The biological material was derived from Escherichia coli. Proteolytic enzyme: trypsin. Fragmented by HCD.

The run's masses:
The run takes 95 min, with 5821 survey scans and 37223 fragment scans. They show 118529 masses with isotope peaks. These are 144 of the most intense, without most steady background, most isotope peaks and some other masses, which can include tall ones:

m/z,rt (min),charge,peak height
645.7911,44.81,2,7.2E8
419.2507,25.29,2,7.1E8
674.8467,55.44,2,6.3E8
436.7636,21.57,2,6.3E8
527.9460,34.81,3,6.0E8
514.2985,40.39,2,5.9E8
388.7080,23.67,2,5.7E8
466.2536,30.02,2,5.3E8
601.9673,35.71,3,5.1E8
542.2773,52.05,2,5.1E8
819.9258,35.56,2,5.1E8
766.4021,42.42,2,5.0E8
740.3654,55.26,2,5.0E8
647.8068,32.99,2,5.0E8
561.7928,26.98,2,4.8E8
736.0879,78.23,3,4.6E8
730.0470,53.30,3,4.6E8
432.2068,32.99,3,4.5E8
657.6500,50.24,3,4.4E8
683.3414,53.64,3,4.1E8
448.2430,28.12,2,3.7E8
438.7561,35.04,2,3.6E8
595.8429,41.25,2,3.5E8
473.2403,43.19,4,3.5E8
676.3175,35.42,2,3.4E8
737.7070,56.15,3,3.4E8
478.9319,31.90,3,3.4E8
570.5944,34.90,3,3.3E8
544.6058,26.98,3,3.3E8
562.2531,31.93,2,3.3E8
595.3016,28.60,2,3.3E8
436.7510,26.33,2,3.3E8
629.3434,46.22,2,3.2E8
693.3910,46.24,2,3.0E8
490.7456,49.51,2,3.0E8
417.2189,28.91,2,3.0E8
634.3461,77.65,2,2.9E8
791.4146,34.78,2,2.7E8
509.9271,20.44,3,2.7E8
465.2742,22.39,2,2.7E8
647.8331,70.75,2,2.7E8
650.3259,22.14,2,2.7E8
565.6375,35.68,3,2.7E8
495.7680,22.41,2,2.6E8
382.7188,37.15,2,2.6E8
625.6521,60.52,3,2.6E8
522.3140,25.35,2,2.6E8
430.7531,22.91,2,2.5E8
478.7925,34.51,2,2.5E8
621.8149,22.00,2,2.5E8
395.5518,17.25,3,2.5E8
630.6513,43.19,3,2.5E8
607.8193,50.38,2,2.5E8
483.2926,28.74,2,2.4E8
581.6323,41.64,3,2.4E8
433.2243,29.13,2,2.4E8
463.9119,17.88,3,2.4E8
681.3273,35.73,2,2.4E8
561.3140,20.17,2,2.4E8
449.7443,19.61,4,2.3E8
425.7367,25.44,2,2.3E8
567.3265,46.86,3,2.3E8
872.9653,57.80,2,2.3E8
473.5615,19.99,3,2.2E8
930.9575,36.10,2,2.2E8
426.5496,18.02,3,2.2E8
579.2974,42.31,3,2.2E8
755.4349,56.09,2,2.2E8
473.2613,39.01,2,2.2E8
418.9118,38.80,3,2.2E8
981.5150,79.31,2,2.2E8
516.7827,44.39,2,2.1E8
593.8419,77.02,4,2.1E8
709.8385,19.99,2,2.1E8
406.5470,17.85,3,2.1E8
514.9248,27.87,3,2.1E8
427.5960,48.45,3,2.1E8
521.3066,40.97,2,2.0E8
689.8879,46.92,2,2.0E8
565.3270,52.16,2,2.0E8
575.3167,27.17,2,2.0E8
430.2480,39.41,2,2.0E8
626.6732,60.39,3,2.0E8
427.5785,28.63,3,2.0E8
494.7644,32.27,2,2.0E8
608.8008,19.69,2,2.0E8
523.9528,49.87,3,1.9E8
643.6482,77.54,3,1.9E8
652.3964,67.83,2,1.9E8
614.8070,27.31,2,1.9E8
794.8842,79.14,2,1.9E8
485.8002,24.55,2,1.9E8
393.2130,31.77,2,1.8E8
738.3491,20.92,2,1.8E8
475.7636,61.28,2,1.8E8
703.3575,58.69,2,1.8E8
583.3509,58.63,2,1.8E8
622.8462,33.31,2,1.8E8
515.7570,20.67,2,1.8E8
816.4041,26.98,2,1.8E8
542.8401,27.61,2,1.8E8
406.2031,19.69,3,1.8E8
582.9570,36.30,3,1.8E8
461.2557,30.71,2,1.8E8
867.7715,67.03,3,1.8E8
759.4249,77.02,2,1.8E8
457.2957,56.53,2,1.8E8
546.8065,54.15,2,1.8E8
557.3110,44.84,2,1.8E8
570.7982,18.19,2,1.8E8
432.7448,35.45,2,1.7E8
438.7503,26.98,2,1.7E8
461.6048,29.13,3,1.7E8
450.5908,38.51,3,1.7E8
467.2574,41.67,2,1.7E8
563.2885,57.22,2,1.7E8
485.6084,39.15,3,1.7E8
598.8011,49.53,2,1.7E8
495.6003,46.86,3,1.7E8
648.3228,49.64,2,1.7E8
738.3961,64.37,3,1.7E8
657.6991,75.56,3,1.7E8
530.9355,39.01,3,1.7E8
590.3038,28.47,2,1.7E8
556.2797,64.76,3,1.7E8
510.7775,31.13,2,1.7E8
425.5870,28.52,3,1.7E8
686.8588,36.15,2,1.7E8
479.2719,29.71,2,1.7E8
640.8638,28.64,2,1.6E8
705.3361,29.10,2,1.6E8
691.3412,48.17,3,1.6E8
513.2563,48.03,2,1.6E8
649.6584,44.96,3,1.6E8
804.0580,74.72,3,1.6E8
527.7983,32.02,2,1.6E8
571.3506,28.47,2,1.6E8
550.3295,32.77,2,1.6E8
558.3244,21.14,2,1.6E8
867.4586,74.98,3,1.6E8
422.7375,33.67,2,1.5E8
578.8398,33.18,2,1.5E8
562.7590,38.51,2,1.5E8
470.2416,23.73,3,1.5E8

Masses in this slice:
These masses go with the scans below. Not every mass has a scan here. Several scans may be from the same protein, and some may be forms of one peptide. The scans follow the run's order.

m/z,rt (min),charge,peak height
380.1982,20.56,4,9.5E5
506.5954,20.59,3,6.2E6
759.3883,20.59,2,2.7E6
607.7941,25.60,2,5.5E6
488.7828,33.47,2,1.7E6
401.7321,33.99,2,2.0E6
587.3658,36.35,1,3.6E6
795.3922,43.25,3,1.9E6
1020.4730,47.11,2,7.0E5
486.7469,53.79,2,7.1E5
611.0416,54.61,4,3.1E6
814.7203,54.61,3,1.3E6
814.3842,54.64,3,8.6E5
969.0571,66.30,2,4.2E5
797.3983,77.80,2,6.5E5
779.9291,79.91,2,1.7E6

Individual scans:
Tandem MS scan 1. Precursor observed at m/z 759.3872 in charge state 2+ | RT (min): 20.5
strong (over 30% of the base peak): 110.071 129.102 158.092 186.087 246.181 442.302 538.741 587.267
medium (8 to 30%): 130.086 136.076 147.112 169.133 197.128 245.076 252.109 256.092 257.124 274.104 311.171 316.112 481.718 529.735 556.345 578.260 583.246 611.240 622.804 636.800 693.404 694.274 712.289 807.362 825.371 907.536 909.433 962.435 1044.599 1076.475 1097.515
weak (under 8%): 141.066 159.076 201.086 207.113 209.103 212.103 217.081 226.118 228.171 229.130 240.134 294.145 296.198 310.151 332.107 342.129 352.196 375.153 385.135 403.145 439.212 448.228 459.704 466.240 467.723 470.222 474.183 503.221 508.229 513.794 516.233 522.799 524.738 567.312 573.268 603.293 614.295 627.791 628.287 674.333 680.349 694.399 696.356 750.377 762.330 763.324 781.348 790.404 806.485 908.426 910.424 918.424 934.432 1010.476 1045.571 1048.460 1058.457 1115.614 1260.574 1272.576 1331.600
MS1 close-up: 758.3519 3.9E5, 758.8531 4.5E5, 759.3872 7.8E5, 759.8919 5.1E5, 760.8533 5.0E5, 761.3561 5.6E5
Fragment ions: b_10++ = 538.741, b_11++ = 587.267, y_4+ = 442.302, immonium H = 110.071, y_1-H2O+ = 129.102, y_2+ = 246.181, y_1+ = 147.112, b_9++ = 481.718, internal PV-CO = 169.133, b_10+ = 1076.475, b_10-H2O++ = 529.735, y_8+ = 907.536, b_6+ = 611.240, y_1-NH3+ = 130.086, internal PV = 197.128, b_8-H2O+ = 807.362, b_7+ = 712.289, b_9+ = 962.435, b_12++ = 636.800, b_3-H2O+ = 256.092, y_6+ = 693.404, b_8+ = 825.371, internal HN = 252.109, internal DE = 245.076, y_5+ = 556.345, a_6+ = 583.246, b_7-H2O+ = 694.274, b_3+ = 274.104, y_9+ = 1044.599, internal NPV = 311.171, internal DEA = 316.112, b_11-H2O++ = 578.260, internal PVV = 296.198, y_7+ = 806.485, prec-H2O++ = 750.377, internal TIHN = 466.240, y_9++ = 522.799, b_2+ = 159.076, b_5+ = 474.183, b_4+ = 403.145, b_10-H2O+ = 1058.457, y_9-H2O++ = 513.794, a_9+ = 934.432, a_4+ = 375.153, b_12-NH3++ = 628.287, y_12++ = 680.349, internal NP = 212.103, internal HNPV = 448.228, internal AH = 209.103, b_2-H2O+ = 141.066, b_4-H2O+ = 385.135, internal EA = 201.086, internal DE-CO = 217.081, internal SDE = 332.107, internal HTI = 352.196, b_12-H2O++ = 627.791, internal AHT = 310.151, y_2-H2O+ = 228.171
Rank 1: ASDEAHTIHNPVVK (prob. 99%)
Source protein: Sec-independent protein translocase protein TatB (tatB, P69426)

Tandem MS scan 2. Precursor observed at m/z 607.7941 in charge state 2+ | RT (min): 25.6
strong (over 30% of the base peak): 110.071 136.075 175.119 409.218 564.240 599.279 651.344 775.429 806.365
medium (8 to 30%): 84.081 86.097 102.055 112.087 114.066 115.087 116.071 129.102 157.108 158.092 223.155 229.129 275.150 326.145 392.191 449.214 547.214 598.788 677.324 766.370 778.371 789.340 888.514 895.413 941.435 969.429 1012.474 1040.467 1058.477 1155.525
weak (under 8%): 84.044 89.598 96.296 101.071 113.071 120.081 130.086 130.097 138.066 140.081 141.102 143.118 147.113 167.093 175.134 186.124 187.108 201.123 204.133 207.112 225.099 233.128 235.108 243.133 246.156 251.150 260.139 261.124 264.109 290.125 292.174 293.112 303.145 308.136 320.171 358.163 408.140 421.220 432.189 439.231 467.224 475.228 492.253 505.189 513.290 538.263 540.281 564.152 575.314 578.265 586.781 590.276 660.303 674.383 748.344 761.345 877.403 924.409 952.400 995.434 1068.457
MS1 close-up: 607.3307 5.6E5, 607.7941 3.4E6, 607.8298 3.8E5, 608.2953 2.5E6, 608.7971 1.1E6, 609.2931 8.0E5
Fragment ions: prec-NH3++ = 599.279, y_1+ = 175.119, immonium Y = 136.075, b_4+ = 564.240, y_5+ = 651.344, b_6+ = 806.365, y_3+ = 409.218, y_1-NH3+ = 158.092, y_8+ = 1058.477, b_4-NH3+ = 547.214, immonium R-NH3 = 112.087, y_1-H2O+ = 157.108, y_2-NH3+ = 229.129, b_7+ = 969.429, b_6-NH3+ = 789.340, b_5+ = 677.324, immonium L/I = 86.097, y_7+ = 895.413, a_8+ = 1012.474, a_6+ = 778.371, y_6+ = 766.370, y_3-NH3+ = 392.191, immonium E = 102.055, b_3+ = 449.214, a_7+ = 941.435, b_8+ = 1040.467, prec-H2O++ = 598.788, b_7-NH3+ = 952.400, y_2+ = 246.156, b_5-NH3+ = 660.303, immonium E-H2O = 84.044, internal YA-CO = 207.112, internal YA = 235.108, b_2-NH3+ = 303.145, a_3+ = 421.220, y_4+ = 538.263, b_2+ = 320.171, y_4-NH3++ = 261.124, internal LE = 243.133, b_3-NH3+ = 432.189, y_7-H2O+ = 877.403, internal YED = 408.140, internal YE = 293.112, a_2+ = 292.174, internal EDL = 358.163
Rank 1: RYEDLEYAR (prob. 99%)
Source protein: Guanine deaminase (guaD, P76641)
Probable co-eluting peptide: TSHITVVVSDR, charge 2, m/z 607.33; its peaks: b_3+ = 326.145, b_4+ = 439.231, b_5+ = 540.281, y_5+ = 575.314, y_6+ = 674.383, y_7+ = 775.429, y_8+ = 888.514

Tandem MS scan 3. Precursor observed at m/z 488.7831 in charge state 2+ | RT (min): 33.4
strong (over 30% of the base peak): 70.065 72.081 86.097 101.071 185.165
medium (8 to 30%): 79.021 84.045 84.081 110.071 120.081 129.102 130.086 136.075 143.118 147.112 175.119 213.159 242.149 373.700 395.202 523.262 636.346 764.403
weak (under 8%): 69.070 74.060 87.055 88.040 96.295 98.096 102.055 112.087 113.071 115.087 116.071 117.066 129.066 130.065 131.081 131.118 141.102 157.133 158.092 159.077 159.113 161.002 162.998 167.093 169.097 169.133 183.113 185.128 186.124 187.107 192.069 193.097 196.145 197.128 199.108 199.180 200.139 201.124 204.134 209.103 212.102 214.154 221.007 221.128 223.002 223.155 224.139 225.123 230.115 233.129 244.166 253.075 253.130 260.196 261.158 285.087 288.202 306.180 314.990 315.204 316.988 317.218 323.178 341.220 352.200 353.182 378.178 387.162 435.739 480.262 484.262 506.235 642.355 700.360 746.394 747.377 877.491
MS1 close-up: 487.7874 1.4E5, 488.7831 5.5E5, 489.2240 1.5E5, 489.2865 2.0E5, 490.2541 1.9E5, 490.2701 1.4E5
Fragment ions: immonium L/I = 86.097, immonium V = 72.081, a_2+ = 185.165, immonium Q = 101.071, immonium Q-NH3 = 84.045, y_5+ = 636.346, y_1+ = 175.119, immonium Y = 136.075, y_6+ = 764.403, b_2+ = 213.159, y_4+ = 523.262, internal LQ = 242.149, y_3+ = 395.202, y_1-NH3+ = 158.092, y_6-NH3+ = 747.377, y_4-NH3+ = 506.235, b_3+ = 341.220, internal LQ-CO = 214.154, immonium R-NH3 = 112.087, y_7+ = 877.491, y_3-NH3+ = 378.178
Rank 1: VLQLQGYR (prob. 99%)
Source protein: Guanine deaminase (guaD, P76641)

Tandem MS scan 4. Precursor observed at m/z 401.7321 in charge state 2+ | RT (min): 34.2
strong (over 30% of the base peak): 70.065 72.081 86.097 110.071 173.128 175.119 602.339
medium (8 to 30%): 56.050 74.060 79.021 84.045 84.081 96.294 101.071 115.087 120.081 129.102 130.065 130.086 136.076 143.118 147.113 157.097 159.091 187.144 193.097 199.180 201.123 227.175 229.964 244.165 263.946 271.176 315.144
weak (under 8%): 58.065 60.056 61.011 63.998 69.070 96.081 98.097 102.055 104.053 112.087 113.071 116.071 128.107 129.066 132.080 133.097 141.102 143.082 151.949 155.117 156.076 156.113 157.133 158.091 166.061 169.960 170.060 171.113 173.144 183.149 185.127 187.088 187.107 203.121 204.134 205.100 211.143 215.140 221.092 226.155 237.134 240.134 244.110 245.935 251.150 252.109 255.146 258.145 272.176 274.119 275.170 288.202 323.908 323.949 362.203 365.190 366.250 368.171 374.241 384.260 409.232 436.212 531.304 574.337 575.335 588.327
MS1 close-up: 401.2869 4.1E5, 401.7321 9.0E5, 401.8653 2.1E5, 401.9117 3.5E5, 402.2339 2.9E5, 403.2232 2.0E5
Fragment ions: a_2+ = 173.128, immonium L/I = 86.097, y_1+ = 175.119, immonium V = 72.081, y_5+ = 602.339, a_1+ = 74.060, internal AG-CO = 101.071, y_2-NH3+ = 271.176, internal VA-CO = 143.118, immonium W = 159.091, b_2+ = 201.123, a_3+ = 244.165, internal AGW = 315.144, y_4+ = 531.304, y_1-NH3+ = 158.091, y_2+ = 288.202, internal GW = 244.110, internal VA = 171.113, immonium R-NH3 = 112.087, internal AG = 129.066
Rank 1: TVAGWIR (prob. 85%)
Source protein: Sec-independent protein translocase protein TatB (tatB, P69426)

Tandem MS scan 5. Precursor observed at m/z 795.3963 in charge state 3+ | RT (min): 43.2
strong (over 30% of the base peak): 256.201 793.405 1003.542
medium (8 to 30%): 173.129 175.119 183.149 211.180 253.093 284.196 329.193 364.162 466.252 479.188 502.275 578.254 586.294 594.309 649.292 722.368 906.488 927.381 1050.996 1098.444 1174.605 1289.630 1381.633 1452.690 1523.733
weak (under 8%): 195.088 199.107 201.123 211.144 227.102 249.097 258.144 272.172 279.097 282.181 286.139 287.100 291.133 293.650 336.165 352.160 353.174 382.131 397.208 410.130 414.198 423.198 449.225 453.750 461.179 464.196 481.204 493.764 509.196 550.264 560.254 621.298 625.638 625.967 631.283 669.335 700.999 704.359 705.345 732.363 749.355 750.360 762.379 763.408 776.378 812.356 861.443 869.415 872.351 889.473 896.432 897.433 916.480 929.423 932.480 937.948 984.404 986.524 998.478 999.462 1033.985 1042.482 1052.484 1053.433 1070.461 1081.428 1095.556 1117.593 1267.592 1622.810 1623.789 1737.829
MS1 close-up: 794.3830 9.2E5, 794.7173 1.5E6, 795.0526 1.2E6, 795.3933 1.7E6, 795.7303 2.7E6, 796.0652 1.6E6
Fragment ions: a_2+ = 256.201, y_7+ = 793.405, y_9+ = 1003.542, y_9++ = 502.275, internal PEHD = 479.188, y_6+ = 722.368, y_3+ = 329.193, y_11+ = 1174.605, internal PEHDVA = 649.292, internal PEHDV = 578.254, y_4+ = 466.252, y_8+ = 906.488, y_5+ = 594.309, y_19++ = 1050.996, y_14+ = 1523.733, internal HD = 253.093, b_2+ = 284.196, y_12+ = 1289.630, internal LP-CO = 183.149, b_12+ = 1381.633, internal PEH = 364.162, y_1+ = 175.119, y_13+ = 1452.690, b_6+ = 762.379, y_19-NH3++ = 1042.482, b_7+ = 861.443, y_2+ = 272.172, internal LP = 211.144, b_8+ = 932.480, y_7-NH3+ = 776.378, y_17++ = 937.948, internal HG = 195.088, y_15+ = 1622.810, b_11+ = 1267.592, y_7++ = 397.208, internal HDVA = 423.198, internal HDV = 352.160, y_19+++ = 700.999, internal DVA = 286.139, y_9-NH3+ = 986.524, y_6-NH3+ = 705.345, y_10+ = 1117.593, y_16+ = 1737.829, b_9+ = 1095.556, y_16++ = 869.415, internal PLA = 282.181, internal PE = 227.102, internal YD = 279.097, y_8++ = 453.750, internal DGN = 287.100, internal PE-CO = 199.107, y_4-NH3+ = 449.225, y_6-NH3++ = 353.174, y_9-NH3++ = 493.764, internal EHDV = 481.204
Rank 1: (+57.02)-LLPEHDVAYDGNPLAQQHGPR (prob. 70%)
Source protein: Ribosomal small subunit pseudouridine synthase A (rsuA, P0AA45), if the peptide is right

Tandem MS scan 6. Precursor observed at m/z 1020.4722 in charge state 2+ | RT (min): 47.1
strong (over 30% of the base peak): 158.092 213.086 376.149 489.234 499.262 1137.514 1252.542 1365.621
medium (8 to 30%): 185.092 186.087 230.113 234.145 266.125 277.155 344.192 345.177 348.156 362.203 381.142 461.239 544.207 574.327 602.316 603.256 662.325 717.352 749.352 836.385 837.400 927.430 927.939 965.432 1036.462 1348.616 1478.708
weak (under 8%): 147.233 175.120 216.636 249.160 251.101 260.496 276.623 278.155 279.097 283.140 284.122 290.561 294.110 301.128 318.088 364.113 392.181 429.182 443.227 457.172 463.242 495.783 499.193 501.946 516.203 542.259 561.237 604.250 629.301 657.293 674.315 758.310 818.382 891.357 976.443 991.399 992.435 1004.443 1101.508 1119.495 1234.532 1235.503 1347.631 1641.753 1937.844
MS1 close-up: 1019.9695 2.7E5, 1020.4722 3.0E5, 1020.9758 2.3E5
Fragment ions: internal PDY = 376.149, internal PD = 213.086, y_12+ = 1365.621, y_11+ = 1252.542, y_4+ = 499.262, internal PDYL = 489.234, y_10+ = 1137.514, a_2+ = 158.092, y_7+ = 836.385, internal HQ = 266.125, y_9+ = 1036.462, y_13+ = 1478.708, y_8+ = 965.432, y_3+ = 362.203, y_16++ M+1 = 927.939, b_2+ = 186.087, internal PDYLL = 602.316, y_6+ = 749.352, b_5-NH3+ = 544.207, b_4-NH3+ = 381.142, y_3-H2O+ = 344.192, y_5+ = 662.325, internal PD-CO = 185.092, y_16++ = 927.430, y_12-NH3+ = 1348.616, internal YL = 277.155, y_2+ = 234.145, y_3-NH3+ = 345.177, y_7-H2O+ = 818.382, y_11-H2O+ = 1234.532, b_5+ = 561.237, internal APD = 284.122, b_6+ = 674.315, y_10-H2O+ = 1119.495, internal YL-CO = 249.160, y_14+ = 1641.753, y_12-H2O+ = 1347.631, internal DYL = 392.181, y_11-NH3+ = 1235.503, b_6-NH3+ = 657.293, b_3+ = 283.140, internal YH = 301.128, internal DY = 279.097, internal SY = 251.101
Rank 1: NAPDYLLDTAESSYHQSK selected as M+1 (prob. 99%)
Source protein: Guanine deaminase (guaD, P76641)

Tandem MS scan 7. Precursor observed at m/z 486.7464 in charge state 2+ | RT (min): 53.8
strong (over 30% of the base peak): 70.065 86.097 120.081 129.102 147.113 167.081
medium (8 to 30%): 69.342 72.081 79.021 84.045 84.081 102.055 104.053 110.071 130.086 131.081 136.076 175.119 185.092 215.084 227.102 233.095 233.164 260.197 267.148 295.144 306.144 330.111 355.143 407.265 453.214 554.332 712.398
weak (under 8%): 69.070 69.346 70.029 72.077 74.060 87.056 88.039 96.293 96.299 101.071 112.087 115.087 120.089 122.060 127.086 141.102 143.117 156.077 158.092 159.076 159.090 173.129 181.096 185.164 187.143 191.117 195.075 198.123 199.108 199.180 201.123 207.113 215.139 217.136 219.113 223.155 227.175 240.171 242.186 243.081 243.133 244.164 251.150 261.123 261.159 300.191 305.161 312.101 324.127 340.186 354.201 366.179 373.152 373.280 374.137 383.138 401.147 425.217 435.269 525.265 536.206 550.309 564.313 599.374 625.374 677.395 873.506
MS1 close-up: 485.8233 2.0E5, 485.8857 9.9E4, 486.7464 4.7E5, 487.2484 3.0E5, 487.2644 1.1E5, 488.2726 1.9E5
Fragment ions: immonium L/I = 86.097, immonium F = 120.081, y_1-H2O+ = 129.102, y_1+ = 147.113, y_2+ = 260.197, internal SAF = 306.144, immonium K-NH3 = 84.081, y_1-NH3+ = 130.086, a_2+ = 233.095, immonium E-H2O = 84.045, y_3+ = 407.265, y_4+ = 554.332, a_1+ = 102.055, immonium M = 104.053, y_6+ = 712.398, b_3-H2O+ = 330.111, internal SAFF = 453.214, internal AFF = 366.179, b_2-H2O+ = 243.081, y_5+ = 625.374, b_4-H2O+ = 401.147, y_2-H2O+ = 242.186
Rank 1: EMSAFFIK (prob. 99%)
Source protein: Guanine deaminase (guaD, P76641)

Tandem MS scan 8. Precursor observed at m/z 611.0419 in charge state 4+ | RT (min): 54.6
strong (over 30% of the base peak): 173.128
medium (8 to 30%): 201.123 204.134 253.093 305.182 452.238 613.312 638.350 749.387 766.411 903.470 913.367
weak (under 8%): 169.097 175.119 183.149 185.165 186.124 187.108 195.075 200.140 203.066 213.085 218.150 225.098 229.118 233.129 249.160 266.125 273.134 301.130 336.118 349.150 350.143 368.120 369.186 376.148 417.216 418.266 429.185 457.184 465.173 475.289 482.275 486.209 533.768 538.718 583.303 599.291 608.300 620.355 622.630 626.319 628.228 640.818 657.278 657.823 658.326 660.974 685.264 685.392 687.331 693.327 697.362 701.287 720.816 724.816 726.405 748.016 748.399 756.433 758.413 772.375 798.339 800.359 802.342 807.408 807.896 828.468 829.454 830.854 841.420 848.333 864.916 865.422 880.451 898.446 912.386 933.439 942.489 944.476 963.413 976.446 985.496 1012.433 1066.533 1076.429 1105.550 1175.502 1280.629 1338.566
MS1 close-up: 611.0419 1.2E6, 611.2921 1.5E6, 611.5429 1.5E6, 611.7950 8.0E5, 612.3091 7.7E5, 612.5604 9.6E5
Fragment ions: a_2+ = 173.128, y_2+ = 204.134, b_2+ = 201.123, y_3+ = 305.182, internal DH = 253.093, y_8++ = 452.238, y_6+ = 638.350, y_8+ = 903.470, y_7+ = 766.411, y_7-NH3+ = 749.387, y_5+ = 475.289, internal PDHD = 465.173, y_18+++ = 693.327, y_2-H2O+ = 186.124, y_9+ = 1066.533, y_16+++ = 622.630, internal HQ = 266.125, y_9++ = 533.768, internal YH = 301.130, y_10++ = 583.303, y_2-NH3+ = 187.108, y_15++ M+1 = 865.422, internal LD = 229.118, b_17++ = 1012.433, internal YHQ = 429.185, y_7-H2O+ = 748.399, internal PD = 213.085, y_15++ = 864.916, internal DHD = 368.120, internal DGY = 336.118, y_17+++ = 660.974, y_11+ = 1280.629, y_16++ = 933.439, y_12++ = 697.362, internal DH-CO = 225.098, y_14++ = 807.408, y_4+ = 418.266, y_11++ = 640.818, internal QYG = 349.150, internal HQYG = 486.209, internal YPD = 376.148, internal YH-CO = 273.134
Rank 1: SLYPDHDGYLDVYHQYGLTGK (prob. 99%)
Source protein: Guanine deaminase (guaD, P76641)

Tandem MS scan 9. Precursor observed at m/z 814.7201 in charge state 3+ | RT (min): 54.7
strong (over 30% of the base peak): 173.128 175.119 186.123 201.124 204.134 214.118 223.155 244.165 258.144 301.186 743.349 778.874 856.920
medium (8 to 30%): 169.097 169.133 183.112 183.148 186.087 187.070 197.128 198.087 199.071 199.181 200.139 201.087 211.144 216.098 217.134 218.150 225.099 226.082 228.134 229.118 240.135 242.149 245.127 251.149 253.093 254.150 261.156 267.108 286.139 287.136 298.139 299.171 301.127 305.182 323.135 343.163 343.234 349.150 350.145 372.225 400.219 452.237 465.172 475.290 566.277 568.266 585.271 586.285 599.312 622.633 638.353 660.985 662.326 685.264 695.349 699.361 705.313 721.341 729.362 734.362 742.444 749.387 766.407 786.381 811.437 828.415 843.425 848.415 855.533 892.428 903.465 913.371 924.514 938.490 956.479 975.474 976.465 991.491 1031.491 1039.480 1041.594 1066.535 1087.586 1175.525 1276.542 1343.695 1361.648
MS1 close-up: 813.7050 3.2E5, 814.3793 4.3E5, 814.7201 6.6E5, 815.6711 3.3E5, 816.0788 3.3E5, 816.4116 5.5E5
Fragment ions: y_2-H2O+ = 186.123, a_2+ = 173.128, y_2+ = 204.134, b_2+ = 201.124, y_3+ = 305.182, y_8++ = 452.237, y_6+ = 638.353, y_8+ = 903.465, y_7+ = 766.407, y_5+ = 475.290, b_11+ = 1276.542, b_2-H2O+ = 183.112, y_7-NH3+ = 749.387, y_9+ = 1066.535, y_18++ = 1039.480
Rank 1: SLYPDHDGYLDVYHQYGLTGK selected as M+1 (prob. 99%)
Source protein: Guanine deaminase (guaD, P76641)

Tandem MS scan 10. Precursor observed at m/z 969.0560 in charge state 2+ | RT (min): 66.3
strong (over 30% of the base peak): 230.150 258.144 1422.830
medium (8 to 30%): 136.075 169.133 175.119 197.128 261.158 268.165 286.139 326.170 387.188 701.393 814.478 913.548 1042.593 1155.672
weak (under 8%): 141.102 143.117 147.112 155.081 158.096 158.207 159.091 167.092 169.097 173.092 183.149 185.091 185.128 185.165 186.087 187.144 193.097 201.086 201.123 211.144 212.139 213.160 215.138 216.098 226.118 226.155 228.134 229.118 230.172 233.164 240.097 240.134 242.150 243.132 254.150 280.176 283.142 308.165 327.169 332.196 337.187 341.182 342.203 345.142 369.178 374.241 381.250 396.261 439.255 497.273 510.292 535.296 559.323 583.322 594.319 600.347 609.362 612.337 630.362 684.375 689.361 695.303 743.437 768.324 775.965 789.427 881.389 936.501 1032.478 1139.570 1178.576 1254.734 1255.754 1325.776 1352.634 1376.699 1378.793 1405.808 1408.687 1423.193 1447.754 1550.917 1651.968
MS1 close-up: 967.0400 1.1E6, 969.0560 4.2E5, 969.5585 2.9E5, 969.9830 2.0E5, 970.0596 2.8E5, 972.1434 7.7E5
Fragment ions: y_13+ = 1422.830, a_2+ = 258.144, internal TK = 230.150, b_2+ = 286.139, y_10+ = 1155.672, b_3+ = 387.188, y_7+ = 814.478, y_9+ = 1042.593, y_8+ = 913.548, y_1+ = 175.119, y_6+ = 701.393, internal LT-H2O = 197.128, internal PAV = 268.165, y_5+ = 600.347, internal PA = 169.097, y_11+ = 1254.734, internal PA-CO = 141.102, internal TK-H2O = 212.139, y_12+ = 1325.776, b_4-H2O+ = 497.273, y_14++ = 775.965, internal LT = 215.138, y_15+ = 1651.968, b_3-H2O+ = 369.178, internal PAVLEV = 609.362, internal KPAV = 396.261, y_14+ = 1550.917, internal PAVLE = 510.292, internal VL = 213.160, internal QV = 228.134, internal EV-CO = 201.123, b_8-H2O++ = 439.255, internal LT-CO = 187.144, internal KP = 226.155, internal LE = 243.132, y_5-NH3+ = 583.322, internal EV = 229.118, y_13-NH3+ = 1405.808, internal VLE = 342.203, internal PAVL = 381.250, b_5-H2O+ = 594.319, internal PTQ = 327.169, b_5+ = 612.337, internal VL-CO = 185.165
Rank 1: (+57.02)-DLTKPAVLEVITPTQVR (prob. 75%)
Source protein: Ribosomal small subunit pseudouridine synthase A (rsuA, P0AA45), if the peptide is right

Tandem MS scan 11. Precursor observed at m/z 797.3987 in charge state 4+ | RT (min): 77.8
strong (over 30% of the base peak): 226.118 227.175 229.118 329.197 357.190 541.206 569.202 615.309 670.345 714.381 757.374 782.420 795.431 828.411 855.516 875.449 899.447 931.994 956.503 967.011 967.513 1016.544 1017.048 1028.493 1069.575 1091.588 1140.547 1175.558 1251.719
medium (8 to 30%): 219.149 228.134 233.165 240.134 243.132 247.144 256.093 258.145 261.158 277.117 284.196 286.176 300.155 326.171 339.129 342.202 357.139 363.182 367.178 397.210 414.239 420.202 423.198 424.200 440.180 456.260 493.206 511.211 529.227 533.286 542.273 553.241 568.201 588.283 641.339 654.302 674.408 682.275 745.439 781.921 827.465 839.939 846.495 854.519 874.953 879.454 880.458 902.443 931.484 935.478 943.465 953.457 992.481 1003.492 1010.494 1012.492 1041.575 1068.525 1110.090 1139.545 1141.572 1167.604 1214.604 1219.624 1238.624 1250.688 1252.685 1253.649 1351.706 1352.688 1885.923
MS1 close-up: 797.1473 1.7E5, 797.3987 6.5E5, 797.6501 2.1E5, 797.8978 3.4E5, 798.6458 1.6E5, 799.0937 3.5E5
Fragment ions: y_8+ = 899.447, y_9+ = 1028.493, y_7+ = 828.411, y_6+ = 757.374, y_10+ = 1175.558, y_21++ = 1140.547, y_5+ = 670.345, y_4+ = 533.286, y_3+ = 420.202, b_3-H2O+ = 256.093, y_17+ = 1885.923, b_4-H2O+ = 357.139, y_9-H2O+ = 1010.494, y_17++ = 943.465, y_10++ = 588.283, b_6-H2O+ = 529.227, internal TAL = 286.176, y_24+++ = 880.458, internal DAL = 300.155, internal GTV-H2O = 240.134, internal GTV = 258.145, internal ALV = 284.196
Rank 1: N(+0.98)GTTTALVFGTVHPQSVDALFEAASHINMR selected as M+1 (prob. 90%)
Source protein: Guanine deaminase (guaD, P76641)

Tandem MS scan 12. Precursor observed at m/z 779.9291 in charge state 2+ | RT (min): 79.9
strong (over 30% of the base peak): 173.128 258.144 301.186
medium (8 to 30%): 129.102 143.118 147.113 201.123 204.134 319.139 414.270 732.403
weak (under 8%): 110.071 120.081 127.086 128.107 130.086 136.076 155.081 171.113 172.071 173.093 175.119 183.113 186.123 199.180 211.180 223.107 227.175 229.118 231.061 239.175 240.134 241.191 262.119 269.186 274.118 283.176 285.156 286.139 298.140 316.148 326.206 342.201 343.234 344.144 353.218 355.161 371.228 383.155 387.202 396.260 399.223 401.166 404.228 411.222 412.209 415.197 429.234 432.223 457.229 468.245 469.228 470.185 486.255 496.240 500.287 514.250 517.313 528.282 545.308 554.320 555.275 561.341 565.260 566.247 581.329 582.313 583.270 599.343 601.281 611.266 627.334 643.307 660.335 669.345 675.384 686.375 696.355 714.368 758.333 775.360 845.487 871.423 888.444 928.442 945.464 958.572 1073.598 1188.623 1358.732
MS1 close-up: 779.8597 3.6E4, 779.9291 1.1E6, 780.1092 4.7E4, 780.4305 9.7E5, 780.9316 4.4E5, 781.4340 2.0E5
Fragment ions: y_3+ = 301.186, a_2+ = 173.128, b_3+ = 258.144, b_2+ = 201.123, y_2+ = 204.134, y_7+ = 732.403, internal GNF = 319.139, y_1+ = 147.113, internal LG-CO = 143.118, y_4+ = 414.270, y_1-H2O+ = 129.102, y_8+ = 845.487, internal GLDD = 401.166, internal LDD = 344.144, internal LG = 171.113, b_6-H2O+ = 583.270, internal IGNF = 432.223, y_3-H2O+ = 283.176, immonium F = 120.081, y_11+ = 1188.623, y_2-H2O+ = 186.123, b_5+ = 486.255, internal GLD = 286.139, y_1-NH3+ = 130.086, a_4+ = 343.234, b_5-H2O+ = 468.245, internal PG = 155.081, internal LGLD = 399.223, b_7-H2O+ = 696.355, internal LD = 229.118, y_10+ = 1073.598, internal GN = 172.071, internal LDDL = 457.229, y_9+ = 958.572, y_13+ = 1358.732, b_6+ = 601.281, y_5+ = 561.341, b_3-H2O+ = 240.134, b_7+ = 714.368, internal IGN = 285.156, b_2-H2O+ = 183.113, b_4-H2O+ = 353.218, internal LI-CO = 199.180, y_6+ = 675.384, a_7+ = 686.375, b_4+ = 371.228, internal LI = 227.175, internal DLI = 342.201, internal PG-CO = 127.086, y_4-H2O+ = 396.260, internal NF = 262.119, internal DD = 231.061
Rank 1: SLGLDDLIGNFLPGK (prob. 99%)
Source protein: Guanine deaminase (guaD, P76641)

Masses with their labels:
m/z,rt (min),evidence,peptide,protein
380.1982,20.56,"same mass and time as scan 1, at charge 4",ASDEAHTIHNPVVK,tatB
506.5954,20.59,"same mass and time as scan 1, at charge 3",ASDEAHTIHNPVVK,tatB
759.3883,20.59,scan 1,ASDEAHTIHNPVVK,tatB
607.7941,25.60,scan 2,RYEDLEYAR,guaD
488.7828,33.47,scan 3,VLQLQGYR,guaD
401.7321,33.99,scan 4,TVAGWIR,tatB
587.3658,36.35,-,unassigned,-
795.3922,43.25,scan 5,(+57.02)-LLPEHDVAYDGNPLAQQHGPR (uncertain),"rsuA, if the peptide is right"
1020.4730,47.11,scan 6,NAPDYLLDTAESSYHQSK selected as M+1,guaD
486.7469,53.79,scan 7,EMSAFFIK,guaD
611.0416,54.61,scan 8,SLYPDHDGYLDVYHQYGLTGK,guaD
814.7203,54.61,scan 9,SLYPDHDGYLDVYHQYGLTGK selected as M+1,guaD
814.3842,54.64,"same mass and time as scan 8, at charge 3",SLYPDHDGYLDVYHQYGLTGK,guaD
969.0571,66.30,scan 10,(+57.02)-DLTKPAVLEVITPTQVR (uncertain),"rsuA, if the peptide is right"
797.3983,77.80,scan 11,N(+0.98)GTTTALVFGTVHPQSVDALFEAASHINMR selected as M+1,guaD
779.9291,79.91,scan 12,SLGLDDLIGNFLPGK,guaD

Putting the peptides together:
- Scans 1 and 4: 2 peptides of Sec-independent protein translocase protein TatB (tatB, P69426). These scans cover residues 31-37 and 104-117 of its 171 residues.
- Scans 2, 3, 6, 7, 8, 9, 11 and 12: 7 peptides of Guanine deaminase (guaD, P76641). These scans cover residues 112-128, 133-162, 173-190, 250-270, 346-353 and 370-384 of its 439 residues.